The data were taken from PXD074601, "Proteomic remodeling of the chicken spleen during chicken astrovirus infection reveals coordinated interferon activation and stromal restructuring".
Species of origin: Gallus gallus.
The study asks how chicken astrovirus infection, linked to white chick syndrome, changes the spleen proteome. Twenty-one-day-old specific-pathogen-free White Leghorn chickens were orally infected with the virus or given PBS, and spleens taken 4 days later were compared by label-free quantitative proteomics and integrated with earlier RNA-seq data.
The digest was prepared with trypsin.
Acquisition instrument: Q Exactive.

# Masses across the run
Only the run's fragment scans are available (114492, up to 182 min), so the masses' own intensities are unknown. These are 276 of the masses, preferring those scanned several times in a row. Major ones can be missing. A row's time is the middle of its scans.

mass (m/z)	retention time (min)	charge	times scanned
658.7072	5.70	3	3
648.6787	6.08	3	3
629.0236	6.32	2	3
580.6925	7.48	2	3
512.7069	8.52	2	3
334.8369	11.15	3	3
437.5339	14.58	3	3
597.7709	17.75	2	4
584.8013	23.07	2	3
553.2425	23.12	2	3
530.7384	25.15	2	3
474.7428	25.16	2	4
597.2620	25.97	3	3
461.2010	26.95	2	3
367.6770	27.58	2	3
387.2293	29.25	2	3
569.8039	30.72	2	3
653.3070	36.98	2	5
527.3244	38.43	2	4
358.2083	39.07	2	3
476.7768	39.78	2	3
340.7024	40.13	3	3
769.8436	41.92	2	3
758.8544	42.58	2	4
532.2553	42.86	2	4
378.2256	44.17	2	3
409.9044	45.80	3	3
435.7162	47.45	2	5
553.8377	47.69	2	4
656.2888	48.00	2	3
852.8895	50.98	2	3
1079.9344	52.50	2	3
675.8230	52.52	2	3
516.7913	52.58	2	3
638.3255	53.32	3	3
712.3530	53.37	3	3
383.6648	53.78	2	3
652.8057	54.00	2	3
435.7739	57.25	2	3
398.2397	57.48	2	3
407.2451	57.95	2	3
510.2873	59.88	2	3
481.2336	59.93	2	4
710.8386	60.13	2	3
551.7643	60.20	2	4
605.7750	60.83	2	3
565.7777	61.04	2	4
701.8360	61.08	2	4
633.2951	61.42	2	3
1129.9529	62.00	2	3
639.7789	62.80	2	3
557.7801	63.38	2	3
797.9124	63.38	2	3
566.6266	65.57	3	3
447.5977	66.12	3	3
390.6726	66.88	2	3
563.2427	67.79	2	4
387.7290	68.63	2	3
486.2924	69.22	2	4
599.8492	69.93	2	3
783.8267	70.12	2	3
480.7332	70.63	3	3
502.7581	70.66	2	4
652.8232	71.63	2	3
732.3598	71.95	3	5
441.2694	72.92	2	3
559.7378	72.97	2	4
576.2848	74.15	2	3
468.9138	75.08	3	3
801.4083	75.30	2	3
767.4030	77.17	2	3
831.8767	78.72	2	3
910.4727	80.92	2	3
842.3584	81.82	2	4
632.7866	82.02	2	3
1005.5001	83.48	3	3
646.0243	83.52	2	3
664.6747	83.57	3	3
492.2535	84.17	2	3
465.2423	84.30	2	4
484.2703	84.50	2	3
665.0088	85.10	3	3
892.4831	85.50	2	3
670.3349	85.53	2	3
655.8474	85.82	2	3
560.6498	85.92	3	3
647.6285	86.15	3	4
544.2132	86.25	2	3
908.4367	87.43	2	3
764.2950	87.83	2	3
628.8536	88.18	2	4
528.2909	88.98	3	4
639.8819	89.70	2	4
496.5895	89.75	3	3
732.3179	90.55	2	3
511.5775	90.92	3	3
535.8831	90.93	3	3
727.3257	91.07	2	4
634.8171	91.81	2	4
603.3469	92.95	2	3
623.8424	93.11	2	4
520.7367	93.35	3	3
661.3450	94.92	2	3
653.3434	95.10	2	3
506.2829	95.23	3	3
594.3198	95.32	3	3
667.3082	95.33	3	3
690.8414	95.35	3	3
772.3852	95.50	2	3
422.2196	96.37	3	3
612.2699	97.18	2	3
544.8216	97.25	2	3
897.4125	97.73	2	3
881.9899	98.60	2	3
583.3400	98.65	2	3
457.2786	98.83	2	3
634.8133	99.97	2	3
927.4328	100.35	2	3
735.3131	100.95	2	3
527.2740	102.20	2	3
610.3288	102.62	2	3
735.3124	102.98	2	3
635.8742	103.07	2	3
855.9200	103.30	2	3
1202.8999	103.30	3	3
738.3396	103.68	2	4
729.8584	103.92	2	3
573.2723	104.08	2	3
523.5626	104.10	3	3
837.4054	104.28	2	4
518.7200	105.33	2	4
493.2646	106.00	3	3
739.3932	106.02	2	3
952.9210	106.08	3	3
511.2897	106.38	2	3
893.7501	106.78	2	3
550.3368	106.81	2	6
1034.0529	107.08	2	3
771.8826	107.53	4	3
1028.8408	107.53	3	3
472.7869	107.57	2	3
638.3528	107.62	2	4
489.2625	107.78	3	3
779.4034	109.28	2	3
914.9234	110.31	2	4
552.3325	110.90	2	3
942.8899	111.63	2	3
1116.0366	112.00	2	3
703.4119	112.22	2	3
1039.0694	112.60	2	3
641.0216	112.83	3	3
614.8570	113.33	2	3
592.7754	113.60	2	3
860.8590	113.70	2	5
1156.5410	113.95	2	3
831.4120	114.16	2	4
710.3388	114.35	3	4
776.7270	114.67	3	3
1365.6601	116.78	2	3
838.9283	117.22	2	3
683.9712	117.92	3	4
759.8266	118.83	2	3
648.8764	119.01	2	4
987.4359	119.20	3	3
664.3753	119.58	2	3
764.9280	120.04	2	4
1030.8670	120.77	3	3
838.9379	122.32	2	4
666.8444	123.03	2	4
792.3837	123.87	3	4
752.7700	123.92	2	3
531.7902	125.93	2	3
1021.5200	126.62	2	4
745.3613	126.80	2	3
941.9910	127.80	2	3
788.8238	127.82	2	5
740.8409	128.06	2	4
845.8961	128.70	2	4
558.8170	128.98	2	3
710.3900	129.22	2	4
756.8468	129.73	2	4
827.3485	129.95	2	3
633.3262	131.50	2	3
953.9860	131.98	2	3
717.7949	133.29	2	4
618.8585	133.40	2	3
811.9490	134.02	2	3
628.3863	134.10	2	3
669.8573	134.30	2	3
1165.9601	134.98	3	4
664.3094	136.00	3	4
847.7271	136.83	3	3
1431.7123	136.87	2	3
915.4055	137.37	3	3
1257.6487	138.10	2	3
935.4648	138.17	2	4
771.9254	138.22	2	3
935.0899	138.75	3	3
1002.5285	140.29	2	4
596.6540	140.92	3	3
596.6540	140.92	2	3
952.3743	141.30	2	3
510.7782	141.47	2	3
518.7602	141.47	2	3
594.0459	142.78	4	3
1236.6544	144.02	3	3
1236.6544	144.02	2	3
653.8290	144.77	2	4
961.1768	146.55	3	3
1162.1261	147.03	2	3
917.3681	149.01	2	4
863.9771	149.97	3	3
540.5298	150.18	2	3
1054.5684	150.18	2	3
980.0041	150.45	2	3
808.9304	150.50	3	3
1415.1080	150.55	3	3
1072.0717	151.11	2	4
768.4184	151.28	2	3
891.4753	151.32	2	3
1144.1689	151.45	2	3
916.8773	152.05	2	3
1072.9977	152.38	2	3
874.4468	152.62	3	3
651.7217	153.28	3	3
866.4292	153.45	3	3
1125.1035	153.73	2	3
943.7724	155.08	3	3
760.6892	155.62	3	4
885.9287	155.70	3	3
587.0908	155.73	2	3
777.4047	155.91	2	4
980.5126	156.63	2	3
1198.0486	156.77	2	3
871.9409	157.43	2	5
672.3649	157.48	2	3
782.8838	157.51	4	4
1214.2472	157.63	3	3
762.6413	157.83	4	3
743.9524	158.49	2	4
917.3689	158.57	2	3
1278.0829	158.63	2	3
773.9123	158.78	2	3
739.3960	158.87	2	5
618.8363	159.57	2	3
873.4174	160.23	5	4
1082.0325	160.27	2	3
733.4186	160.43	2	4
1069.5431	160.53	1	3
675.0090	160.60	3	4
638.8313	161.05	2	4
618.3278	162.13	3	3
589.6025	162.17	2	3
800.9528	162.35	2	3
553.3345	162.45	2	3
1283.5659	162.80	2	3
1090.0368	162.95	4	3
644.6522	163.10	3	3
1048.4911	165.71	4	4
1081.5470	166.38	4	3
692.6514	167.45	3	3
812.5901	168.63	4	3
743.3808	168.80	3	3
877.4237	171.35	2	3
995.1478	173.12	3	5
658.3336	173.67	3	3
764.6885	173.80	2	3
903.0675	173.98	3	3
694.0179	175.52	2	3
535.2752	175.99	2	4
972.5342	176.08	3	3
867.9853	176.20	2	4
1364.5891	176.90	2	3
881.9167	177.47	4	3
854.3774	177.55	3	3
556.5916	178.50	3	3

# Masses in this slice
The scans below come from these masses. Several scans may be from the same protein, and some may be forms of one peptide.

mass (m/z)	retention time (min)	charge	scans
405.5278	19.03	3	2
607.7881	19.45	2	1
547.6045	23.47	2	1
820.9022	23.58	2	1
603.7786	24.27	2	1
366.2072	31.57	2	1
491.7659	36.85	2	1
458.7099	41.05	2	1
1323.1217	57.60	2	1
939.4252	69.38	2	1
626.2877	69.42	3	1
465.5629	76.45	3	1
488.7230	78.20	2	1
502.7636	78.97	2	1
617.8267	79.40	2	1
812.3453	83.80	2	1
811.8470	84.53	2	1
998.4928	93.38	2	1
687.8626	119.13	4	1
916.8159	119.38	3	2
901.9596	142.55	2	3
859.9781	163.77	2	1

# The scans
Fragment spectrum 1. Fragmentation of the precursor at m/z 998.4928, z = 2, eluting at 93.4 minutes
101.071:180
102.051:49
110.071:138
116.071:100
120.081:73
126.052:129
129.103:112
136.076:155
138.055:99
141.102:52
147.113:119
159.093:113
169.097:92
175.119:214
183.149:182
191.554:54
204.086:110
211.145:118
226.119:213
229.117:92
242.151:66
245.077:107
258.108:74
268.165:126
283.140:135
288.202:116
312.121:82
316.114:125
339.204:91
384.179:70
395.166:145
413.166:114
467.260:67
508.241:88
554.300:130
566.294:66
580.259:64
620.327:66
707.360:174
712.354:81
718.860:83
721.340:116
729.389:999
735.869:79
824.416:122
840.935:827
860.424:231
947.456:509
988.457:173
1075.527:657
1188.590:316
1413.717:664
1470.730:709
Candidate: EDAPLGPQLQSMPSEQIR, very strong, 99%
Assigned peaks:
101.071:180 (Q immonium)
102.051:49 (?)
110.071:138 (?)
116.071:100 (?)
120.081:73 (?)
126.052:129 (?)
129.103:112 (?)
136.076:155 (?)
138.055:99 (?)
141.102:52 (int AP-CO)
147.113:119 (?)
159.093:113 (?)
169.097:92 (int AP)
175.119:214 (y1)
183.149:182 (int PL-CO)
191.554:54 (?)
204.086:110 (?)
211.145:118 (int PL)
226.119:213 (int PQ)
229.117:92 (?)
242.151:66 (int QL)
245.077:107 (b2)
258.108:74 (int EQ)
268.165:126 (int PLG)
283.140:135 (int GPQ)
288.202:116 (y2)
312.121:82 (?)
316.114:125 (b3)
339.204:91 (int PQL)
384.179:70 (?)
395.166:145 (?)
413.166:114 (b4)
467.260:67 (int PQLQ)
508.241:88 (b5-H2O)
554.300:130 (?)
566.294:66 (?)
580.259:64 (?)
620.327:66 (?)
707.360:174 (y12 2+)
712.354:81 (y6-NH3)
718.860:83 (?)
721.340:116 (?)
729.389:999 (y6)
735.869:79 (y13 2+)
824.416:122 (?)
840.935:827 (y15 2+)
860.424:231 (y7)
947.456:509 (y8)
988.457:173 (?)
1075.527:657 (y9)
1188.590:316 (y10)
1413.717:664 (y12)
1470.730:709 (y13)

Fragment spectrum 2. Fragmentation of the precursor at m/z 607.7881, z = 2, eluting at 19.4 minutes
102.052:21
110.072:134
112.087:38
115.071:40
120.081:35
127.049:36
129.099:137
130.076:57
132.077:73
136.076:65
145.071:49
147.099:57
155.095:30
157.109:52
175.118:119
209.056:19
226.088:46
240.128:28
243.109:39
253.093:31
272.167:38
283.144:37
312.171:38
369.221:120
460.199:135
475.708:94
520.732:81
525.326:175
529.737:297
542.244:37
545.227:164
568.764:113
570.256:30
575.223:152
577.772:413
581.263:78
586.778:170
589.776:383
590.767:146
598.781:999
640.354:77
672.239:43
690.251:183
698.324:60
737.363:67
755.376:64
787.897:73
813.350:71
Candidate: RGMDDDRPPR, very strong, 99%
Assigned peaks:
102.052:21 (?)
110.072:134 (?)
112.087:38 (R-NH3 immonium)
115.071:40 (?)
120.081:35 (?)
127.049:36 (?)
129.099:137 (?)
130.076:57 (?)
132.077:73 (?)
136.076:65 (?)
145.071:49 (?)
147.099:57 (?)
155.095:30 (?)
157.109:52 (y1-H2O)
175.118:119 (y1)
209.056:19 (?)
226.088:46 (?)
240.128:28 (?)
243.109:39 (?)
253.093:31 (?)
272.167:38 (y2)
283.144:37 (?)
312.171:38 (y5-NH3 2+)
369.221:120 (y3)
460.199:135 (b4)
475.708:94 (?)
520.732:81 (b9 2+)
525.326:175 (y4)
529.737:297 (y9 2+)
542.244:37 (?)
545.227:164 (?)
568.764:113 (?)
570.256:30 (?)
575.223:152 (b5)
577.772:413 (?)
581.263:78 (?)
586.778:170 (?)
589.776:383 (?)
590.767:146 (?)
598.781:999 (prec-H2O 2+)
640.354:77 (y5)
672.239:43 (b6-H2O)
690.251:183 (b6)
698.324:60 (?)
737.363:67 (y6-H2O)
755.376:64 (y6)
787.897:73 (?)
813.350:71 (?)

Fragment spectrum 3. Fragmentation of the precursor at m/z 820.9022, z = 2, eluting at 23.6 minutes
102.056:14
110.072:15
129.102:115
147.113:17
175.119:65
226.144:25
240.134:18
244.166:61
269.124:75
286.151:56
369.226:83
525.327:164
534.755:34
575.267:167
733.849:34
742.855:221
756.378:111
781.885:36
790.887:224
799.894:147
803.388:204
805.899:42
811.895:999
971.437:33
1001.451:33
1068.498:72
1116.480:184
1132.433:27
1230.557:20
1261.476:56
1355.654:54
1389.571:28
Candidate: ERPSVESSEDRPPR, strong, 90%
Assigned peaks:
102.056:14 (a1)
110.072:15 (?)
129.102:115 (?)
147.113:17 (?)
175.119:65 (y1)
226.144:25 (?)
240.134:18 (?)
244.166:61 (?)
269.124:75 (b2-NH3)
286.151:56 (b2)
369.226:83 (y3)
525.327:164 (y4)
534.755:34 (?)
575.267:167 (?)
733.849:34 (b13 2+)
742.855:221 (?)
756.378:111 (y13 2+)
781.885:36 (?)
790.887:224 (?)
799.894:147 (?)
803.388:204 (?)
805.899:42 (?)
811.895:999 (prec-H2O 2+)
971.437:33 (?)
1001.451:33 (b9)
1068.498:72 (?)
1116.480:184 (b10)
1132.433:27 (?)
1230.557:20 (?)
1261.476:56 (?)
1355.654:54 (y12)
1389.571:28 (?)

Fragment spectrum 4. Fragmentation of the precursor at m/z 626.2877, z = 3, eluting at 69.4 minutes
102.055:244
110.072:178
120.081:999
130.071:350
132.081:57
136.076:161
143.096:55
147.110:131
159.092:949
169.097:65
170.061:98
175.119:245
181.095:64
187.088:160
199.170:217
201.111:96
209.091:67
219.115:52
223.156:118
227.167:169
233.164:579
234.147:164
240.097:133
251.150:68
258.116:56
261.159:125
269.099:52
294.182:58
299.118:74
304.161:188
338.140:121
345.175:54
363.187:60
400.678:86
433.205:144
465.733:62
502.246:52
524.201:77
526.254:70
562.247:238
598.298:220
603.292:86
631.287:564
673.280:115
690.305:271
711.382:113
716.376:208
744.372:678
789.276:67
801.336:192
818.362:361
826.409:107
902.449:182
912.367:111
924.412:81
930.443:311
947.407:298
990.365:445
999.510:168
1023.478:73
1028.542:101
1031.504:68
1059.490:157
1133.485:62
Candidate: VRDMELWEQQEEER, very strong, 99%
Assigned peaks:
102.055:244 (E immonium)
110.072:178 (?)
120.081:999 (b2-NH3 2+)
130.071:350 (?)
132.081:57 (?)
136.076:161 (?)
143.096:55 (?)
147.110:131 (?)
159.092:949 (W immonium)
169.097:65 (?)
170.061:98 (?)
175.119:245 (y1)
181.095:64 (?)
187.088:160 (?)
199.170:217 (?)
201.111:96 (?)
209.091:67 (?)
219.115:52 (?)
223.156:118 (?)
227.167:169 (?)
233.164:579 (?)
234.147:164 (?)
240.097:133 (?)
251.150:68 (?)
258.116:56 (?)
261.159:125 (?)
269.099:52 (?)
294.182:58 (?)
299.118:74 (?)
304.161:188 (y2)
338.140:121 (?)
345.175:54 (?)
363.187:60 (?)
400.678:86 (y6-H2O 2+)
433.205:144 (y3)
465.733:62 (b7 2+)
502.246:52 (b4)
524.201:77 (?)
526.254:70 (?)
562.247:238 (y4)
598.298:220 (?)
603.292:86 (a5)
631.287:564 (b5)
673.280:115 (y5-NH3)
690.305:271 (y5)
711.382:113 (?)
716.376:208 (a6)
744.372:678 (b6)
789.276:67 (?)
801.336:192 (y6-NH3)
818.362:361 (y6)
826.409:107 (?)
902.449:182 (a7)
912.367:111 (?)
924.412:81 (?)
930.443:311 (b7)
947.407:298 (y7)
990.365:445 (?)
999.510:168 (?)
1023.478:73 (?)
1028.542:101 (?)
1031.504:68 (a8)
1059.490:157 (b8)
1133.485:62 (y8)

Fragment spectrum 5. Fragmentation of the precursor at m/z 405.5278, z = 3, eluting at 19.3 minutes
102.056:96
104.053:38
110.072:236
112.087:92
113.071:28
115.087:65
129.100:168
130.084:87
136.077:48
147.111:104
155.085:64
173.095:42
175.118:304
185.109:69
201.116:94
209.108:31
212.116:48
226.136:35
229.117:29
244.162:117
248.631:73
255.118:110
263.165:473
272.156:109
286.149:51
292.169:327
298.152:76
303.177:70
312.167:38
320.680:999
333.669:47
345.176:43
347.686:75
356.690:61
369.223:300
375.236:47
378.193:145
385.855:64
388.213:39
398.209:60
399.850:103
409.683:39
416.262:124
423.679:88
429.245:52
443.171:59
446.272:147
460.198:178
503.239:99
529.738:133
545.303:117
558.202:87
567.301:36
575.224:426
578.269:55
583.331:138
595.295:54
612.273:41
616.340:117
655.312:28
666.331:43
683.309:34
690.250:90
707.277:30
The same neutral mass as scan 2, at another charge and at about the same time. Recurring here: that scan's b4, b5, b6, y1, y3 and y9 2+.
Candidate: RGMDDDRPPR, very strong, 99%
Assigned peaks:
102.056:96 (?)
104.053:38 (M immonium)
110.072:236 (?)
112.087:92 (R-NH3 immonium)
113.071:28 (?)
115.087:65 (?)
129.100:168 (?)
130.084:87 (?)
136.077:48 (?)
147.111:104 (?)
155.085:64 (?)
173.095:42 (?)
175.118:304 (y1)
185.109:69 (?)
201.116:94 (?)
209.108:31 (?)
212.116:48 (?)
226.136:35 (?)
229.117:29 (?)
244.162:117 (?)
248.631:73 (?)
255.118:110 (?)
263.165:473 (y4 2+)
272.156:109 (?)
286.149:51 (?)
292.169:327 (?)
298.152:76 (?)
303.177:70 (?)
312.167:38 (y5-NH3 2+)
320.680:999 (y5 2+)
333.669:47 (?)
345.176:43 (?)
347.686:75 (?)
356.690:61 (?)
369.223:300 (y3)
375.236:47 (?)
378.193:145 (y6 2+)
385.855:64 (?)
388.213:39 (?)
398.209:60 (?)
399.850:103 (prec-NH3 3+)
409.683:39 (?)
416.262:124 (?)
423.679:88 (b7 2+)
429.245:52 (?)
443.171:59 (b4-NH3)
446.272:147 (?)
460.198:178 (b4)
503.239:99 (?)
529.738:133 (y9 2+)
545.303:117 (?)
558.202:87 (b5-NH3)
567.301:36 (?)
575.224:426 (b5)
578.269:55 (?)
583.331:138 (?)
595.295:54 (?)
612.273:41 (?)
616.340:117 (?)
655.312:28 (?)
666.331:43 (?)
683.309:34 (?)
690.250:90 (b6)
707.277:30 (?)

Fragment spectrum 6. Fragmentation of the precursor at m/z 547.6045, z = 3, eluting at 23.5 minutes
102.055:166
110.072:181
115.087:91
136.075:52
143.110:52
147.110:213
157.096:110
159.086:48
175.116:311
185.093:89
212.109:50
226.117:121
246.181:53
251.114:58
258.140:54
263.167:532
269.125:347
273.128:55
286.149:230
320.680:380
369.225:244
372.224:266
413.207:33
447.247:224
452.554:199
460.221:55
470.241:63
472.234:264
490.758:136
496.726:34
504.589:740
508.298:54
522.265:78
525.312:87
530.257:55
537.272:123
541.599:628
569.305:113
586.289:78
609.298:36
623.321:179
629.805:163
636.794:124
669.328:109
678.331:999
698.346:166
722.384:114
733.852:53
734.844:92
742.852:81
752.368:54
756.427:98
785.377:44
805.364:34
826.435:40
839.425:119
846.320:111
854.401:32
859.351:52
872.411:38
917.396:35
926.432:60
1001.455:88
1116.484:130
The same neutral mass as scan 3, in a different charge state and at about the same time. Shared peaks include scan 3's b2, b9, b10, b13 2+, y1 and y3.
Candidate: ERPSVESSEDRPPR, very strong, 99%
Assigned peaks:
102.055:166 (a1)
110.072:181 (?)
115.087:91 (?)
136.075:52 (?)
143.110:52 (?)
147.110:213 (?)
157.096:110 (int PS-CO)
159.086:48 (?)
175.116:311 (y1)
185.093:89 (int PS)
212.109:50 (?)
226.117:121 (?)
246.181:53 (?)
251.114:58 (?)
258.140:54 (?)
263.167:532 (y4 2+)
269.125:347 (b2-NH3)
273.128:55 (?)
286.149:230 (b2)
320.680:380 (y5 2+)
369.225:244 (y3)
372.224:266 (?)
413.207:33 (?)
447.247:224 (?)
452.554:199 (y12 3+)
460.221:55 (?)
470.241:63 (b4)
472.234:264 (y8 2+)
490.758:136 (?)
496.726:34 (?)
504.589:740 (y13 3+)
508.298:54 (y4-NH3)
522.265:78 (?)
525.312:87 (?)
530.257:55 (?)
537.272:123 (?)
541.599:628 (prec-H2O 3+)
569.305:113 (b5)
586.289:78 (y10 2+)
609.298:36 (?)
623.321:179 (y5-NH3)
629.805:163 (y11 2+)
636.794:124 (b11 2+)
669.328:109 (y12-H2O 2+)
678.331:999 (y12 2+)
698.346:166 (b6)
722.384:114 (?)
733.852:53 (b13 2+)
734.844:92 (?)
742.852:81 (?)
752.368:54 (y6-NH3)
756.427:98 (?)
785.377:44 (b7)
805.364:34 (?)
826.435:40 (?)
839.425:119 (?)
846.320:111 (?)
854.401:32 (b8-H2O)
859.351:52 (?)
872.411:38 (b8)
917.396:35 (?)
926.432:60 (y8-NH3)
1001.455:88 (b9)
1116.484:130 (b10)

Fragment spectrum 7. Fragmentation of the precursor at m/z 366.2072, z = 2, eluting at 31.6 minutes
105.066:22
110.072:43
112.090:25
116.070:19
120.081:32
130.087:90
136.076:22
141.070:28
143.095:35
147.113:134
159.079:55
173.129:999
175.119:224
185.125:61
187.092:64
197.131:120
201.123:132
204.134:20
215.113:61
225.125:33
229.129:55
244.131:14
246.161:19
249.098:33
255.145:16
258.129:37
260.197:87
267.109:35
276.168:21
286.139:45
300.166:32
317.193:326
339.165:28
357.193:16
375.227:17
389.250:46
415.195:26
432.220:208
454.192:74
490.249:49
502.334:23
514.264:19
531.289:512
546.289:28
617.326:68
Candidate: SIVDAAR, very strong, 99%
Assigned peaks:
105.066:22 (?)
110.072:43 (?)
112.090:25 (?)
116.070:19 (?)
120.081:32 (?)
130.087:90 (?)
136.076:22 (?)
141.070:28 (?)
143.095:35 (?)
147.113:134 (?)
159.079:55 (?)
173.129:999 (a2)
175.119:224 (y1)
185.125:61 (?)
187.092:64 (?)
197.131:120 (?)
201.123:132 (b2)
204.134:20 (?)
215.113:61 (?)
225.125:33 (?)
229.129:55 (y2-NH3)
244.131:14 (?)
246.161:19 (?)
249.098:33 (?)
255.145:16 (?)
258.129:37 (?)
260.197:87 (?)
267.109:35 (?)
276.168:21 (?)
286.139:45 (int VDA)
300.166:32 (y3-NH3)
317.193:326 (y3)
339.165:28 (?)
357.193:16 (?)
375.227:17 (?)
389.250:46 (?)
415.195:26 (y4-NH3)
432.220:208 (y4)
454.192:74 (?)
490.249:49 (?)
502.334:23 (?)
514.264:19 (y5-NH3)
531.289:512 (y5)
546.289:28 (?)
617.326:68 (?)

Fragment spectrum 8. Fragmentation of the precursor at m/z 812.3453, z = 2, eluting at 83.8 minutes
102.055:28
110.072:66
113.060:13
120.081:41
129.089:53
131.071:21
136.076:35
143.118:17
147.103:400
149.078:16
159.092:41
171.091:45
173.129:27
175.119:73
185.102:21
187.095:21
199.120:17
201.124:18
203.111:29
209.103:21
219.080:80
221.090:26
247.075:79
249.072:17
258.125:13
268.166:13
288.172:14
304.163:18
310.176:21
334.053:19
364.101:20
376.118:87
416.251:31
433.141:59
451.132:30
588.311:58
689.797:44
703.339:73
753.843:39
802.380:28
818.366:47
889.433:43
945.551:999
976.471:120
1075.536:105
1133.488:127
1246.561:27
Candidate: DMELWEQQEEER at M+2, very strong, 99%
Assigned peaks:
102.055:28 (E immonium)
110.072:66 (?)
113.060:13 (?)
120.081:41 (?)
129.089:53 (?)
131.071:21 (?)
136.076:35 (?)
143.118:17 (?)
147.103:400 (?)
149.078:16 (?)
159.092:41 (W immonium)
171.091:45 (?)
173.129:27 (?)
175.119:73 (y1)
185.102:21 (?)
187.095:21 (?)
199.120:17 (?)
201.124:18 (?)
203.111:29 (?)
209.103:21 (?)
219.080:80 (a2)
221.090:26 (?)
247.075:79 (b2)
249.072:17 (?)
258.125:13 (?)
268.166:13 (?)
288.172:14 (?)
304.163:18 (y2)
310.176:21 (?)
334.053:19 (?)
364.101:20 (?)
376.118:87 (b3)
416.251:31 (?)
433.141:59 (?)
451.132:30 (?)
588.311:58 (?)
689.797:44 (?)
703.339:73 (?)
753.843:39 (?)
802.380:28 (?)
818.366:47 (y6)
889.433:43 (?)
945.551:999 (?)
976.471:120 (?)
1075.536:105 (?)
1133.488:127 (y8)
1246.561:27 (y9)

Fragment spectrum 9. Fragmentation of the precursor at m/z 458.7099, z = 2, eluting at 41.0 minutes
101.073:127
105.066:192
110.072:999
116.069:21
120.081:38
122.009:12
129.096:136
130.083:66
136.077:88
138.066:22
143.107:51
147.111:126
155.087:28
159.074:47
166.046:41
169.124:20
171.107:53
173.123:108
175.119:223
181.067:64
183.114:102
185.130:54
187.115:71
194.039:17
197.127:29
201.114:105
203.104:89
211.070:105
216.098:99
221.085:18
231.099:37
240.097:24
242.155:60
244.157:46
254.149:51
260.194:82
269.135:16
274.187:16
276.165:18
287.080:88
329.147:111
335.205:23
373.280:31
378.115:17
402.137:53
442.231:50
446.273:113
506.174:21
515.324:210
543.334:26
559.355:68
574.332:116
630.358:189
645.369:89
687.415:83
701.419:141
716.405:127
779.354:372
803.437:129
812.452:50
Candidate: HC[Methylthio]DLQVR, strong, 95%
Assigned peaks:
101.073:127 (?)
105.066:192 (?)
110.072:999 (H immonium)
116.069:21 (?)
120.081:38 (?)
122.009:12 (?)
129.096:136 (?)
130.083:66 (?)
136.077:88 (?)
138.066:22 (?)
143.107:51 (?)
147.111:126 (?)
155.087:28 (?)
159.074:47 (?)
166.046:41 (?)
169.124:20 (?)
171.107:53 (?)
173.123:108 (?)
175.119:223 (y1)
181.067:64 (?)
183.114:102 (?)
185.130:54 (?)
187.115:71 (?)
194.039:17 (?)
197.127:29 (?)
201.114:105 (?)
203.104:89 (?)
211.070:105 (?)
216.098:99 (?)
221.085:18 (?)
231.099:37 (?)
240.097:24 (?)
242.155:60 (?)
244.157:46 (?)
254.149:51 (?)
260.194:82 (?)
269.135:16 (?)
274.187:16 (y2)
276.165:18 (?)
287.080:88 (?)
329.147:111 (?)
335.205:23 (?)
373.280:31 (?)
378.115:17 (int C[Methylthio]DL)
402.137:53 (?)
442.231:50 (?)
446.273:113 (?)
506.174:21 (int C[Methylthio]DLQ)
515.324:210 (y4)
543.334:26 (?)
559.355:68 (?)
574.332:116 (?)
630.358:189 (y5)
645.369:89 (?)
687.415:83 (?)
701.419:141 (?)
716.405:127 (?)
779.354:372 (y6)
803.437:129 (?)
812.452:50 (?)

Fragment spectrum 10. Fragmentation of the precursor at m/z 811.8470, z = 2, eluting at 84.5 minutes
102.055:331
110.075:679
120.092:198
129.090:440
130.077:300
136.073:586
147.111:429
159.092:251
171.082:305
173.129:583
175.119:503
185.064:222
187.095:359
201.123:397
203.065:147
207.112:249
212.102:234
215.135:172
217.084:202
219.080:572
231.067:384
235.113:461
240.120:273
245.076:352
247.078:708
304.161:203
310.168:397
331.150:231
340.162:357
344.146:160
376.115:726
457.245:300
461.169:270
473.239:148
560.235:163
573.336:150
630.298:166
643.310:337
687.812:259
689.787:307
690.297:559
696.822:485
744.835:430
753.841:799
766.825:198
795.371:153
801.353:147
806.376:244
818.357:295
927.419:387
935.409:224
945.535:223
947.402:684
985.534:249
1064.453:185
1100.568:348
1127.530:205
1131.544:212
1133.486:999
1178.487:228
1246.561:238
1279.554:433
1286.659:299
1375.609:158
Candidate: DMELWEQQEEER at M+1, very strong, 99%
Assigned peaks:
102.055:331 (E immonium)
110.075:679 (?)
120.092:198 (?)
129.090:440 (?)
130.077:300 (?)
136.073:586 (?)
147.111:429 (?)
159.092:251 (W immonium)
171.082:305 (?)
173.129:583 (?)
175.119:503 (y1)
185.064:222 (?)
187.095:359 (?)
201.123:397 (?)
203.065:147 (?)
207.112:249 (?)
212.102:234 (?)
215.135:172 (?)
217.084:202 (?)
219.080:572 (a2)
231.067:384 (?)
235.113:461 (?)
240.120:273 (?)
245.076:352 (?)
247.078:708 (b2)
304.161:203 (y2)
310.168:397 (?)
331.150:231 (?)
340.162:357 (?)
344.146:160 (?)
376.115:726 (b3)
457.245:300 (?)
461.169:270 (?)
473.239:148 (?)
560.235:163 (?)
573.336:150 (?)
630.298:166 (?)
643.310:337 (?)
687.812:259 (?)
689.787:307 (?)
690.297:559 (y5)
696.822:485 (?)
744.835:430 (y11-H2O 2+)
753.841:799 (y11 2+)
766.825:198 (?)
795.371:153 (?)
801.353:147 (y6-NH3)
806.376:244 (?)
818.357:295 (y6)
927.419:387 (?)
935.409:224 (?)
945.535:223 (?)
947.402:684 (y7)
985.534:249 (?)
1064.453:185 (?)
1100.568:348 (?)
1127.530:205 (?)
1131.544:212 (?)
1133.486:999 (y8)
1178.487:228 (?)
1246.561:238 (y9)
1279.554:433 (?)
1286.659:299 (?)
1375.609:158 (y10)

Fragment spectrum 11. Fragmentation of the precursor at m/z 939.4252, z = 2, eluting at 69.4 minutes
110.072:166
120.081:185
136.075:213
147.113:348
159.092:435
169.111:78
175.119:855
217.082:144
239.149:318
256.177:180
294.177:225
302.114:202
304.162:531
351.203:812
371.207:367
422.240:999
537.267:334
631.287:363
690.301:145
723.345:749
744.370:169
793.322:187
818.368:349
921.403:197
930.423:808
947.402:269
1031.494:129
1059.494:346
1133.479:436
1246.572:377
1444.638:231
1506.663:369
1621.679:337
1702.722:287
Candidate: VRDMELWEQQEEER at M+1, very strong, 99%
Assigned peaks:
110.072:166 (?)
120.081:185 (?)
136.075:213 (?)
147.113:348 (?)
159.092:435 (W immonium)
169.111:78 (?)
175.119:855 (y1)
217.082:144 (?)
239.149:318 (b2-NH3)
256.177:180 (b2)
294.177:225 (?)
302.114:202 (?)
304.162:531 (y2)
351.203:812 (?)
371.207:367 (b3)
422.240:999 (?)
537.267:334 (?)
631.287:363 (b5)
690.301:145 (y5)
723.345:749 (?)
744.370:169 (b6)
793.322:187 (?)
818.368:349 (y6)
921.403:197 (?)
930.423:808 (prec-NH3 2+)
947.402:269 (y7)
1031.494:129 (a8)
1059.494:346 (b8)
1133.479:436 (y8)
1246.572:377 (y9)
1444.638:231 (b11)
1506.663:369 (y11)
1621.679:337 (y12)
1702.722:287 (b13)

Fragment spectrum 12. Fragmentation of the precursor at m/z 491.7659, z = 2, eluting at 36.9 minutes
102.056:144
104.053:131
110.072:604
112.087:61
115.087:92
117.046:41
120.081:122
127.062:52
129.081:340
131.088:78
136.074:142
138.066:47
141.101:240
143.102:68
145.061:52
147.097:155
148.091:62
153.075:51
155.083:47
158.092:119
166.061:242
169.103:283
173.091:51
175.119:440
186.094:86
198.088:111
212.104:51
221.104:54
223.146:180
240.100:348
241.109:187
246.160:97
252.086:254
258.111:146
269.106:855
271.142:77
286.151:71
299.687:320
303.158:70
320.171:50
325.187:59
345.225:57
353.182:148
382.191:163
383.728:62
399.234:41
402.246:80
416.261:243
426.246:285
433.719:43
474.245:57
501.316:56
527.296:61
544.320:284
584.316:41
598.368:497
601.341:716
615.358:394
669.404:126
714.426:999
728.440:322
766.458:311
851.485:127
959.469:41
Candidate: MHLGQIQR, very strong, 99%
Assigned peaks:
102.056:144 (?)
104.053:131 (M immonium)
110.072:604 (H immonium)
112.087:61 (R-NH3 immonium)
115.087:92 (?)
117.046:41 (?)
120.081:122 (?)
127.062:52 (?)
129.081:340 (?)
131.088:78 (?)
136.074:142 (?)
138.066:47 (?)
141.101:240 (?)
143.102:68 (?)
145.061:52 (?)
147.097:155 (?)
148.091:62 (?)
153.075:51 (?)
155.083:47 (?)
158.092:119 (y1-NH3)
166.061:242 (?)
169.103:283 (?)
173.091:51 (?)
175.119:440 (y1)
186.094:86 (?)
198.088:111 (?)
212.104:51 (?)
221.104:54 (?)
223.146:180 (?)
240.100:348 (?)
241.109:187 (a2)
246.160:97 (?)
252.086:254 (?)
258.111:146 (?)
269.106:855 (b2)
271.142:77 (?)
286.151:71 (y2-NH3)
299.687:320 (?)
303.158:70 (?)
320.171:50 (?)
325.187:59 (?)
345.225:57 (?)
353.182:148 (?)
382.191:163 (b3)
383.728:62 (?)
399.234:41 (y3-NH3)
402.246:80 (?)
416.261:243 (y3)
426.246:285 (y7 2+)
433.719:43 (?)
474.245:57 (?)
501.316:56 (?)
527.296:61 (y4-NH3)
544.320:284 (y4)
584.316:41 (y5-NH3)
598.368:497 (?)
601.341:716 (y5)
615.358:394 (?)
669.404:126 (?)
714.426:999 (y6)
728.440:322 (?)
766.458:311 (?)
851.485:127 (y7)
959.469:41 (?)

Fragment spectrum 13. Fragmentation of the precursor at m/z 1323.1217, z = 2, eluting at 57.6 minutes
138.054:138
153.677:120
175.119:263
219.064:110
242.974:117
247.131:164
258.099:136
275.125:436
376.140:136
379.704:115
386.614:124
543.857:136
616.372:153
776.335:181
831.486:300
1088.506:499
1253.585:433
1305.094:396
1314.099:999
Candidate: HHNQSTAINLNNPDSQSMHLETR at M+1, weak, 60%
Assigned peaks:
138.054:138 (?)
153.677:120 (?)
175.119:263 (y1)
219.064:110 (?)
242.974:117 (?)
247.131:164 (a2)
258.099:136 (?)
275.125:436 (b2)
376.140:136 (?)
379.704:115 (?)
386.614:124 (?)
543.857:136 (?)
616.372:153 (?)
776.335:181 (b7)
831.486:300 (?)
1088.506:499 (y9)
1253.585:433 (?)
1305.094:396 (?)
1314.099:999 (prec-NH3 2+)

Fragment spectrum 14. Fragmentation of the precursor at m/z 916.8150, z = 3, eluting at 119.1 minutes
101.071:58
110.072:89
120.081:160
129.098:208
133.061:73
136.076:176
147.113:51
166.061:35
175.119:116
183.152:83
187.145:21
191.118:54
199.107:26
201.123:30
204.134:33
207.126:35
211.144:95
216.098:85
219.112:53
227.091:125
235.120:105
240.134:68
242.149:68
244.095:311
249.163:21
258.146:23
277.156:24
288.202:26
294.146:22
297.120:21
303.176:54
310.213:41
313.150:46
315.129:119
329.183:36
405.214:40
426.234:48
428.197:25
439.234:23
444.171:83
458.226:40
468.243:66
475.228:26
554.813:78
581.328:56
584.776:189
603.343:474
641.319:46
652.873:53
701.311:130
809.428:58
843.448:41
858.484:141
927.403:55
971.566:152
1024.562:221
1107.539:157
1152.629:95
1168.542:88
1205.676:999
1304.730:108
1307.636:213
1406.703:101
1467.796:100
Candidate: DQAEKEPELQLYVPHLQNNTILR, very strong, 99%
Assigned peaks:
101.071:58 (Q immonium)
110.072:89 (H immonium)
120.081:160 (?)
129.098:208 (?)
133.061:73 (?)
136.076:176 (Y immonium)
147.113:51 (?)
166.061:35 (?)
175.119:116 (y1)
183.152:83 (?)
187.145:21 (?)
191.118:54 (?)
199.107:26 (?)
201.123:30 (?)
204.134:33 (?)
207.126:35 (int PH-CO)
211.144:95 (?)
216.098:85 (a2)
219.112:53 (?)
227.091:125 (?)
235.120:105 (int PH)
240.134:68 (int EK-H2O)
242.149:68 (int LQ)
244.095:311 (b2)
249.163:21 (?)
258.146:23 (int EK)
277.156:24 (int LY)
288.202:26 (y2)
294.146:22 (?)
297.120:21 (b3-H2O)
303.176:54 (?)
310.213:41 (?)
313.150:46 (?)
315.129:119 (b3)
329.183:36 (int AEK)
405.214:40 (int QLY)
426.234:48 (?)
428.197:25 (?)
439.234:23 (?)
444.171:83 (b4)
458.226:40 (int AEKE)
468.243:66 (int PELQ)
475.228:26 (?)
554.813:78 (y9 2+)
581.328:56 (int PELQL)
584.776:189 (b10 2+)
603.343:474 (y10 2+)
641.319:46 (b11 2+)
652.873:53 (y11 2+)
701.311:130 (b6)
809.428:58 (?)
843.448:41 (?)
858.484:141 (y7)
927.403:55 (b8)
971.566:152 (y8)
1024.562:221 (y17 2+)
1107.539:157 (?)
1152.629:95 (?)
1168.542:88 (b10)
1205.676:999 (y10)
1304.730:108 (y11)
1307.636:213 (?)
1406.703:101 (?)
1467.796:100 (y12)

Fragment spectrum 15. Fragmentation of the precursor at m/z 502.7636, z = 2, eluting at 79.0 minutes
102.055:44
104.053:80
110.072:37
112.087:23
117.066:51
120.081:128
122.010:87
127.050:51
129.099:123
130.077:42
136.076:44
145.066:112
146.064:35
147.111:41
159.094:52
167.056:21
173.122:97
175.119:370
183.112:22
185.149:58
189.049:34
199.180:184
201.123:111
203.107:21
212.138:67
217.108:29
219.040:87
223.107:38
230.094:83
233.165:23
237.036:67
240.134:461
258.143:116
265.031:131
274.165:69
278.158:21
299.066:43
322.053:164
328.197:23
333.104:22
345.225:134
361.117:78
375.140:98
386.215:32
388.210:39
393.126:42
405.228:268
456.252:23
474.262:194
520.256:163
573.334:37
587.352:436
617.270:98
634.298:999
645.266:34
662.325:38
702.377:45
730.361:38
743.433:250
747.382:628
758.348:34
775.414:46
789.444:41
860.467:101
Candidate: GSLINDMVR, very strong, 99%
Assigned peaks:
102.055:44 (?)
104.053:80 (M immonium)
110.072:37 (?)
112.087:23 (R-NH3 immonium)
117.066:51 (a2)
120.081:128 (?)
122.010:87 (?)
127.050:51 (b2-H2O)
129.099:123 (?)
130.077:42 (?)
136.076:44 (?)
145.066:112 (?)
146.064:35 (?)
147.111:41 (?)
159.094:52 (?)
167.056:21 (?)
173.122:97 (?)
175.119:370 (y1)
183.112:22 (int SL-H2O)
185.149:58 (?)
189.049:34 (?)
199.180:184 (?)
201.123:111 (int SL)
203.107:21 (?)
212.138:67 (?)
217.108:29 (?)
219.040:87 (?)
223.107:38 (?)
230.094:83 (?)
233.165:23 (?)
237.036:67 (?)
240.134:461 (b3-H2O)
258.143:116 (b3)
265.031:131 (?)
274.165:69 (?)
278.158:21 (?)
299.066:43 (?)
322.053:164 (?)
328.197:23 (?)
333.104:22 (?)
345.225:134 (?)
361.117:78 (int NDM)
375.140:98 (?)
386.215:32 (?)
388.210:39 (?)
393.126:42 (?)
405.228:268 (y3)
456.252:23 (?)
474.262:194 (?)
520.256:163 (y4)
573.334:37 (?)
587.352:436 (?)
617.270:98 (y5-NH3)
634.298:999 (y5)
645.266:34 (?)
662.325:38 (?)
702.377:45 (?)
730.361:38 (y6-NH3)
743.433:250 (?)
747.382:628 (y6)
758.348:34 (?)
775.414:46 (?)
789.444:41 (?)
860.467:101 (y7)

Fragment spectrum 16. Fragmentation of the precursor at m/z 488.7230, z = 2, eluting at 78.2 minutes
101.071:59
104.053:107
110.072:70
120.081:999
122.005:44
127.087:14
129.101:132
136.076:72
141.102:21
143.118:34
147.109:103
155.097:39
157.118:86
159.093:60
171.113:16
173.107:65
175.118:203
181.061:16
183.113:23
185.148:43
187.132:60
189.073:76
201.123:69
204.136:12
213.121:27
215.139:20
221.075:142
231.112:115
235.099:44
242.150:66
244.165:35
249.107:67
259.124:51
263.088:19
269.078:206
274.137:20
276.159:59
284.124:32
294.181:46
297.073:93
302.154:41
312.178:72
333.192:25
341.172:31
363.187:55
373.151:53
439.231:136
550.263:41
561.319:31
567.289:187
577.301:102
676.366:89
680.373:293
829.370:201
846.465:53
Candidate: FC[Methylthio]LQYTR, very strong, 99%
Assigned peaks:
101.071:59 (Q immonium)
104.053:107 (?)
110.072:70 (?)
120.081:999 (F immonium)
122.005:44 (?)
127.087:14 (?)
129.101:132 (?)
136.076:72 (Y immonium)
141.102:21 (?)
143.118:34 (?)
147.109:103 (?)
155.097:39 (?)
157.118:86 (?)
159.093:60 (?)
171.113:16 (?)
173.107:65 (?)
175.118:203 (y1)
181.061:16 (?)
183.113:23 (?)
185.148:43 (?)
187.132:60 (?)
189.073:76 (?)
201.123:69 (?)
204.136:12 (?)
213.121:27 (?)
215.139:20 (?)
221.075:142 (?)
231.112:115 (?)
235.099:44 (?)
242.150:66 (int LQ)
244.165:35 (?)
249.107:67 (?)
259.124:51 (?)
263.088:19 (int C[Methylthio]L)
269.078:206 (a2)
274.137:20 (?)
276.159:59 (?)
284.124:32 (?)
294.181:46 (?)
297.073:93 (b2)
302.154:41 (?)
312.178:72 (?)
333.192:25 (?)
341.172:31 (?)
363.187:55 (?)
373.151:53 (?)
439.231:136 (y3)
550.263:41 (y4-NH3)
561.319:31 (?)
567.289:187 (y4)
577.301:102 (?)
676.366:89 (?)
680.373:293 (y5)
829.370:201 (y6)
846.465:53 (?)

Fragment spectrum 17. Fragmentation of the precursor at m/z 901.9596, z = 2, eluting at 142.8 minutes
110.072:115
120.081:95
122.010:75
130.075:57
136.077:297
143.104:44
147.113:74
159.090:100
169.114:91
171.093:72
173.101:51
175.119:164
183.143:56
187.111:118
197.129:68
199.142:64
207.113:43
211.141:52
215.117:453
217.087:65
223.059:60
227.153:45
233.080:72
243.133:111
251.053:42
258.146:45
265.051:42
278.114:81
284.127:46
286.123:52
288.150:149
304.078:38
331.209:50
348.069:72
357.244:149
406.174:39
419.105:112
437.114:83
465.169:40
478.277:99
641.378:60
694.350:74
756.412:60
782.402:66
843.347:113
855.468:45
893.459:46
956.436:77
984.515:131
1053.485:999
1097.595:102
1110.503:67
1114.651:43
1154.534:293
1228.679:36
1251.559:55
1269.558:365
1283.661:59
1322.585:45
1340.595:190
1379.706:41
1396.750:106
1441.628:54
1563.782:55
Candidate: ELYNWLEVDFHPLK, very strong, 99%
Assigned peaks:
110.072:115 (H immonium)
120.081:95 (F immonium)
122.010:75 (?)
130.075:57 (?)
136.077:297 (Y immonium)
143.104:44 (?)
147.113:74 (y1)
159.090:100 (W immonium)
169.114:91 (?)
171.093:72 (?)
173.101:51 (?)
175.119:164 (?)
183.143:56 (?)
187.111:118 (?)
197.129:68 (?)
199.142:64 (?)
207.113:43 (?)
211.141:52 (?)
215.117:453 (?)
217.087:65 (?)
223.059:60 (?)
227.153:45 (?)
233.080:72 (?)
243.133:111 (b2)
251.053:42 (?)
258.146:45 (?)
265.051:42 (?)
278.114:81 (?)
284.127:46 (?)
286.123:52 (?)
288.150:149 (?)
304.078:38 (?)
331.209:50 (?)
348.069:72 (?)
357.244:149 (y3)
406.174:39 (?)
419.105:112 (?)
437.114:83 (?)
465.169:40 (?)
478.277:99 (?)
641.378:60 (y5)
694.350:74 (?)
756.412:60 (y6)
782.402:66 (?)
843.347:113 (?)
855.468:45 (y7)
893.459:46 (prec-NH3 2+)
956.436:77 (?)
984.515:131 (y8)
1053.485:999 (?)
1097.595:102 (y9)
1110.503:67 (?)
1114.651:43 (?)
1154.534:293 (?)
1228.679:36 (?)
1251.559:55 (?)
1269.558:365 (?)
1283.661:59 (y10)
1322.585:45 (?)
1340.595:190 (?)
1379.706:41 (y11-H2O)
1396.750:106 (?)
1441.628:54 (?)
1563.782:55 (?)
Probable second peptide in the scan: VDC[Methylthio]TADTPLC[Methylthio]SEFGVR/2 at m/z 902.87, with y1 175.12, y3 331.21, y4 478.28, y6 694.35, y7 843.35, y8 956.44, y9 1053.49, y10 1154.53, y11 1269.56, y12 1340.60

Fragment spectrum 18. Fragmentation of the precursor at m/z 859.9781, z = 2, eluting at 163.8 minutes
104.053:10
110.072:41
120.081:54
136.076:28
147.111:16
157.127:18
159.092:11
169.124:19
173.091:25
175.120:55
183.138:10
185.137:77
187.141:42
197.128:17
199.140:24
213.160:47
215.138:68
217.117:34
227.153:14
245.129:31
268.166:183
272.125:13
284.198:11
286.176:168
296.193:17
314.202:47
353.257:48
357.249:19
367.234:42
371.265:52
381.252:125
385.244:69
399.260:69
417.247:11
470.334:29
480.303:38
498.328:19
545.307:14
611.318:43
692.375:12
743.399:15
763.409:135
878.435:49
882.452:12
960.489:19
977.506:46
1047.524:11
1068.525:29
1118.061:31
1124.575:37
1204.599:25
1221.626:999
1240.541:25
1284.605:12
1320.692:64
Candidate: LATLVPFVDAFQLER, very strong, 98%
Assigned peaks:
104.053:10 (?)
110.072:41 (?)
120.081:54 (F immonium)
136.076:28 (?)
147.111:16 (?)
157.127:18 (?)
159.092:11 (?)
169.124:19 (?)
173.091:25 (int AT)
175.120:55 (y1)
183.138:10 (?)
185.137:77 (?)
187.141:42 (?)
197.128:17 (int VP)
199.140:24 (?)
213.160:47 (int LV)
215.138:68 (int TL)
217.117:34 (?)
227.153:14 (?)
245.129:31 (int PF)
268.166:183 (b3-H2O)
272.125:13 (?)
284.198:11 (?)
286.176:168 (b3)
296.193:17 (?)
314.202:47 (?)
353.257:48 (?)
357.249:19 (?)
367.234:42 (?)
371.265:52 (a4)
381.252:125 (b4-H2O)
385.244:69 (int ATLV)
399.260:69 (b4)
417.247:11 (y3)
470.334:29 (a5)
480.303:38 (?)
498.328:19 (b5)
545.307:14 (y4)
611.318:43 (y10 2+)
692.375:12 (y5)
743.399:15 (?)
763.409:135 (y6)
878.435:49 (y7)
882.452:12 (?)
960.489:19 (y8-NH3)
977.506:46 (y8)
1047.524:11 (?)
1068.525:29 (?)
1118.061:31 (?)
1124.575:37 (y9)
1204.599:25 (y10-NH3)
1221.626:999 (y10)
1240.541:25 (?)
1284.605:12 (?)
1320.692:64 (y11)

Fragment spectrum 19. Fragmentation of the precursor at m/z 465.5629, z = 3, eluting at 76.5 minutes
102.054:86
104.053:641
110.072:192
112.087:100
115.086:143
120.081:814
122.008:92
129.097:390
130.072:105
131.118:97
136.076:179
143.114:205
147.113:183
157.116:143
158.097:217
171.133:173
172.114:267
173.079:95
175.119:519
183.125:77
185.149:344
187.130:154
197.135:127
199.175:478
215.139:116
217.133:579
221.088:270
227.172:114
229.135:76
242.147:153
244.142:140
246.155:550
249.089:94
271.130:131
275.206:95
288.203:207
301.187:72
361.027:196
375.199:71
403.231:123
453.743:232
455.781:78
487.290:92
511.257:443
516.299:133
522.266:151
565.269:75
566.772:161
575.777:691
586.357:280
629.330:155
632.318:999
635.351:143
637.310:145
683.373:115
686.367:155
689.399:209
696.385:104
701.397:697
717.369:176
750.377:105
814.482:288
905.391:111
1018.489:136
Candidate: MLEDRDLFEAR, very strong, 99%
Assigned peaks:
102.054:86 (E immonium)
104.053:641 (M immonium)
110.072:192 (?)
112.087:100 (R-NH3 immonium)
115.086:143 (?)
120.081:814 (F immonium)
122.008:92 (?)
129.097:390 (?)
130.072:105 (?)
131.118:97 (?)
136.076:179 (?)
143.114:205 (?)
147.113:183 (?)
157.116:143 (?)
158.097:217 (?)
171.133:173 (?)
172.114:267 (?)
173.079:95 (?)
175.119:519 (y1)
183.125:77 (?)
185.149:344 (?)
187.130:154 (?)
197.135:127 (?)
199.175:478 (?)
215.139:116 (?)
217.133:579 (?)
221.088:270 (?)
227.172:114 (?)
229.135:76 (?)
242.147:153 (?)
244.142:140 (?)
246.155:550 (y2)
249.089:94 (?)
271.130:131 (?)
275.206:95 (?)
288.203:207 (?)
301.187:72 (?)
361.027:196 (?)
375.199:71 (y3)
403.231:123 (?)
453.743:232 (y7 2+)
455.781:78 (?)
487.290:92 (?)
511.257:443 (y8 2+)
516.299:133 (?)
522.266:151 (y4)
565.269:75 (?)
566.772:161 (y9-H2O 2+)
575.777:691 (y9 2+)
586.357:280 (?)
629.330:155 (?)
632.318:999 (y10 2+)
635.351:143 (y5)
637.310:145 (?)
683.373:115 (?)
686.367:155 (?)
689.399:209 (?)
696.385:104 (?)
701.397:697 (?)
717.369:176 (?)
750.377:105 (y6)
814.482:288 (?)
905.391:111 (?)
1018.489:136 (?)

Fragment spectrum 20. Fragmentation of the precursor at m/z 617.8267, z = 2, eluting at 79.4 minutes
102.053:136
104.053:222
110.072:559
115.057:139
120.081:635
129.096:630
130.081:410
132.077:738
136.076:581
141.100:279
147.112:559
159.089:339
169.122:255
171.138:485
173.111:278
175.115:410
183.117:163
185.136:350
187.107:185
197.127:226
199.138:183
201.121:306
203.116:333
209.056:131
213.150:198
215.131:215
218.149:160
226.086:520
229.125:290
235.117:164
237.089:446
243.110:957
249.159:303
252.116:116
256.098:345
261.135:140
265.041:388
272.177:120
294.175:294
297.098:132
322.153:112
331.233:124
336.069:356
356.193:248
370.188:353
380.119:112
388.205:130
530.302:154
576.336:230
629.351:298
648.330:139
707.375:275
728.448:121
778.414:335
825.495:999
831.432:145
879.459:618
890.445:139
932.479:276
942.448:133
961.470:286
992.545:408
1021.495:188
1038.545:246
Candidate: NQLTAMSSALAK, very strong, 99%
Assigned peaks:
102.053:136 (?)
104.053:222 (M immonium)
110.072:559 (?)
115.057:139 (?)
120.081:635 (?)
129.096:630 (?)
130.081:410 (?)
132.077:738 (?)
136.076:581 (?)
141.100:279 (?)
147.112:559 (y1)
159.089:339 (?)
169.122:255 (?)
171.138:485 (?)
173.111:278 (?)
175.115:410 (?)
183.117:163 (?)
185.136:350 (?)
187.107:185 (?)
197.127:226 (?)
199.138:183 (?)
201.121:306 (y2-NH3)
203.116:333 (?)
209.056:131 (?)
213.150:198 (?)
215.131:215 (?)
218.149:160 (y2)
226.086:520 (?)
229.125:290 (?)
235.117:164 (?)
237.089:446 (?)
243.110:957 (b2)
249.159:303 (?)
252.116:116 (?)
256.098:345 (?)
261.135:140 (?)
265.041:388 (?)
272.177:120 (?)
294.175:294 (?)
297.098:132 (?)
322.153:112 (?)
331.233:124 (y3)
336.069:356 (?)
356.193:248 (b3)
370.188:353 (?)
380.119:112 (?)
388.205:130 (?)
530.302:154 (?)
576.336:230 (y6)
629.351:298 (?)
648.330:139 (?)
707.375:275 (y7)
728.448:121 (?)
778.414:335 (y8)
825.495:999 (?)
831.432:145 (?)
879.459:618 (y9)
890.445:139 (?)
932.479:276 (?)
942.448:133 (?)
961.470:286 (?)
992.545:408 (y10)
1021.495:188 (?)
1038.545:246 (?)

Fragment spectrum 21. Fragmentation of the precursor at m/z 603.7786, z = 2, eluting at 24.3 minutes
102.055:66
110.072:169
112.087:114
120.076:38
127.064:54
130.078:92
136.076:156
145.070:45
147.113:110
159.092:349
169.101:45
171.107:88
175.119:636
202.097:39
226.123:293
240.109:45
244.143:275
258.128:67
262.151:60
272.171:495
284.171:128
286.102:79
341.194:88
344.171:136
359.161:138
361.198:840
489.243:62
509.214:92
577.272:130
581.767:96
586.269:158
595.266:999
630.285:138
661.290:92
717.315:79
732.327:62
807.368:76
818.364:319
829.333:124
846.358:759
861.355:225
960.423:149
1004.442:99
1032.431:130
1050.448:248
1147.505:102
Candidate: RGGETESEWR, very strong, 99%
Assigned peaks:
102.055:66 (E immonium)
110.072:169 (?)
112.087:114 (R-NH3 immonium)
120.076:38 (?)
127.064:54 (?)
130.078:92 (?)
136.076:156 (?)
145.070:45 (?)
147.113:110 (?)
159.092:349 (W immonium)
169.101:45 (?)
171.107:88 (?)
175.119:636 (y1)
202.097:39 (?)
226.123:293 (?)
240.109:45 (?)
244.143:275 (?)
258.128:67 (?)
262.151:60 (?)
272.171:495 (?)
284.171:128 (?)
286.102:79 (?)
341.194:88 (?)
344.171:136 (y2-NH3)
359.161:138 (b7 2+)
361.198:840 (y2)
489.243:62 (?)
509.214:92 (?)
577.272:130 (y4)
581.767:96 (?)
586.269:158 (?)
595.266:999 (prec-NH3 2+)
630.285:138 (b6)
661.290:92 (?)
717.315:79 (b7)
732.327:62 (?)
807.368:76 (y6)
818.364:319 (a8)
829.333:124 (b8-NH3)
846.358:759 (b8)
861.355:225 (?)
960.423:149 (?)
1004.442:99 (a9)
1032.431:130 (b9)
1050.448:248 (y9)
1147.505:102 (?)

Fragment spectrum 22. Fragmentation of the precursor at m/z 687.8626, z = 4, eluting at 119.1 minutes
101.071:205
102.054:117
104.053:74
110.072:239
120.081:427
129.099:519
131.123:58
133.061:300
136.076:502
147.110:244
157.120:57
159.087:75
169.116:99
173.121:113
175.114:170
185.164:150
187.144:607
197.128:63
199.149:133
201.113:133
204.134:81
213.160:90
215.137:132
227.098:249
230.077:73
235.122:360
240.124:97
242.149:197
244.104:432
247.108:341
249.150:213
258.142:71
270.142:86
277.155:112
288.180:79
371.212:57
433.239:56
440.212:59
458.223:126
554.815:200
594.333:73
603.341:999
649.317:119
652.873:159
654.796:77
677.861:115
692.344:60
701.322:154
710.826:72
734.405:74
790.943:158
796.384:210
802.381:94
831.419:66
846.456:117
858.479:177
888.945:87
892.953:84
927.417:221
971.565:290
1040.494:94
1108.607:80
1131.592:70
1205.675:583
The same neutral mass as scan 14, at another charge and at about the same time. Recurring here: scan 14's b6, b8, y7, y8, y9 2+, y10, y10 2+ and y11 2+.
Candidate: DQAEKEPELQLYVPHLQNNTILR, strong, 90%
Assigned peaks:
101.071:205 (Q immonium)
102.054:117 (E immonium)
104.053:74 (?)
110.072:239 (H immonium)
120.081:427 (?)
129.099:519 (?)
131.123:58 (?)
133.061:300 (?)
136.076:502 (Y immonium)
147.110:244 (?)
157.120:57 (?)
159.087:75 (?)
169.116:99 (?)
173.121:113 (?)
175.114:170 (?)
185.164:150 (?)
187.144:607 (?)
197.128:63 (?)
199.149:133 (?)
201.113:133 (?)
204.134:81 (?)
213.160:90 (?)
215.137:132 (?)
227.098:249 (?)
230.077:73 (?)
235.122:360 (?)
240.124:97 (?)
242.149:197 (?)
244.104:432 (?)
247.108:341 (?)
249.150:213 (?)
258.142:71 (?)
270.142:86 (?)
277.155:112 (?)
288.180:79 (?)
371.212:57 (?)
433.239:56 (?)
440.212:59 (?)
458.223:126 (int AEKE)
554.815:200 (y9 2+)
594.333:73 (y10-H2O 2+)
603.341:999 (y10 2+)
649.317:119 (?)
652.873:159 (y11 2+)
654.796:77 (?)
677.861:115 (?)
692.344:60 (?)
701.322:154 (b6)
710.826:72 (?)
734.405:74 (y12 2+)
790.943:158 (y13 2+)
796.384:210 (?)
802.381:94 (?)
831.419:66 (?)
846.456:117 (y14-NH3 2+)
858.479:177 (y7)
888.945:87 (?)
892.953:84 (?)
927.417:221 (b8)
971.565:290 (y8)
1040.494:94 (b9)
1108.607:80 (y9)
1131.592:70 (?)
1205.675:583 (y10)

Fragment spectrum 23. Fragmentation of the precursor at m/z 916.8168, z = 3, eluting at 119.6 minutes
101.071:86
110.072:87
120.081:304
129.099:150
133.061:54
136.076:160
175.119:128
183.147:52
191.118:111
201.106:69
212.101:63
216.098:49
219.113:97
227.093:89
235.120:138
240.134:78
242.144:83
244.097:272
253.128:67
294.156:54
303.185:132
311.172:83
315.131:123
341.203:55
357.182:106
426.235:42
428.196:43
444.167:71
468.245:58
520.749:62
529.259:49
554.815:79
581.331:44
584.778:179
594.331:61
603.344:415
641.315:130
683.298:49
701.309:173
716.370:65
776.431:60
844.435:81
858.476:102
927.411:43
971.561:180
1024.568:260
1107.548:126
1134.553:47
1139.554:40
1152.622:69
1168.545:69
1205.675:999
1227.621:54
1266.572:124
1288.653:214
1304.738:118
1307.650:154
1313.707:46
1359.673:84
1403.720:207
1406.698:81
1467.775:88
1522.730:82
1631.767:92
The same precursor as scan 14. Shared peaks include that scan's y1, y7, y8, y9 2+, y10, y10 2+, y11 and y17 2+.
Candidate: DQAEKEPELQLYVPHLQNNTILR, very strong, 99%
Assigned peaks:
101.071:86 (Q immonium)
110.072:87 (H immonium)
120.081:304 (?)
129.099:150 (?)
133.061:54 (?)
136.076:160 (Y immonium)
175.119:128 (y1)
183.147:52 (?)
191.118:111 (?)
201.106:69 (?)
212.101:63 (?)
216.098:49 (a2)
219.113:97 (?)
227.093:89 (?)
235.120:138 (int PH)
240.134:78 (?)
242.144:83 (?)
244.097:272 (b2)
253.128:67 (?)
294.156:54 (?)
303.185:132 (?)
311.172:83 (?)
315.131:123 (b3)
341.203:55 (?)
357.182:106 (?)
426.235:42 (?)
428.196:43 (?)
444.167:71 (b4)
468.245:58 (int PELQ)
520.749:62 (b9 2+)
529.259:49 (?)
554.815:79 (y9 2+)
581.331:44 (int PELQL)
584.778:179 (b10 2+)
594.331:61 (y10-H2O 2+)
603.344:415 (y10 2+)
641.315:130 (b11 2+)
683.298:49 (b6-H2O)
701.309:173 (b6)
716.370:65 (?)
776.431:60 (?)
844.435:81 (?)
858.476:102 (y7)
927.411:43 (b8)
971.561:180 (y8)
1024.568:260 (y17 2+)
1107.548:126 (?)
1134.553:47 (?)
1139.554:40 (?)
1152.622:69 (?)
1168.545:69 (b10)
1205.675:999 (y10)
1227.621:54 (?)
1266.572:124 (?)
1288.653:214 (?)
1304.738:118 (y11)
1307.650:154 (?)
1313.707:46 (?)
1359.673:84 (?)
1403.720:207 (?)
1406.698:81 (?)
1467.775:88 (?)
1522.730:82 (?)
1631.767:92 (?)

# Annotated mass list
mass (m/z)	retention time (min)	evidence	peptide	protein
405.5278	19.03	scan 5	RGMDDDRPPR	EIF3A
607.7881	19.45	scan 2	RGMDDDRPPR	EIF3A
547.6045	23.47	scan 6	ERPSVESSEDRPPR	EIF3A
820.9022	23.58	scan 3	ERPSVESSEDRPPR	EIF3A
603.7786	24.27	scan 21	RGGETESEWR	EIF3A
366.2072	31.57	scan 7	SIVDAAR	EIF3A
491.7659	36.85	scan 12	MHLGQIQR	EIF3A
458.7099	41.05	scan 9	HC[Methylthio]DLQVR	EIF3A
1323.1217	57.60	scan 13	HHNQSTAINLNNPDSQSMHLETR at M+1 (uncertain)	EIF3A, if the peptide is right
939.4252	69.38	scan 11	VRDMELWEQQEEER at M+1	EIF3A
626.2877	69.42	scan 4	VRDMELWEQQEEER	EIF3A
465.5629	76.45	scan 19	MLEDRDLFEAR	EIF3A
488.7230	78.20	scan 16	FC[Methylthio]LQYTR	EIF3A
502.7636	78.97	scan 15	GSLINDMVR	EIF3A
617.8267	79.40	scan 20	NQLTAMSSALAK	EIF3A
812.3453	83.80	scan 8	DMELWEQQEEER at M+2	EIF3A
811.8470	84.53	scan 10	DMELWEQQEEER at M+1	EIF3A
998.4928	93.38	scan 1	EDAPLGPQLQSMPSEQIR	EIF3A
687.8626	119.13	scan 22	DQAEKEPELQLYVPHLQNNTILR	EIF3A
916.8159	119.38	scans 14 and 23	DQAEKEPELQLYVPHLQNNTILR	EIF3A
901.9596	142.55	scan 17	ELYNWLEVDFHPLK	EIF3A
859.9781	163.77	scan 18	LATLVPFVDAFQLER	EIF3A

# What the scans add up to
- Scans 1, 2, 3, 4, 5, 6, 7, 8, 9, 10, 11, 12, 14, 15, 16, 17, 18, 19, 20, 21, 22 and 23: 16 peptides of Eukaryotic translation initiation factor 3 subunit A (EIF3A, A0A8V0XE72). These scans cover residues 184-190, 203-210, 368-376, 389-402, 416-438, 455-483, 503-532, 719-732, 753-763, 902-911, 961-974 and 1025-1034 of its 1394 residues. Scan 13 may belong here too.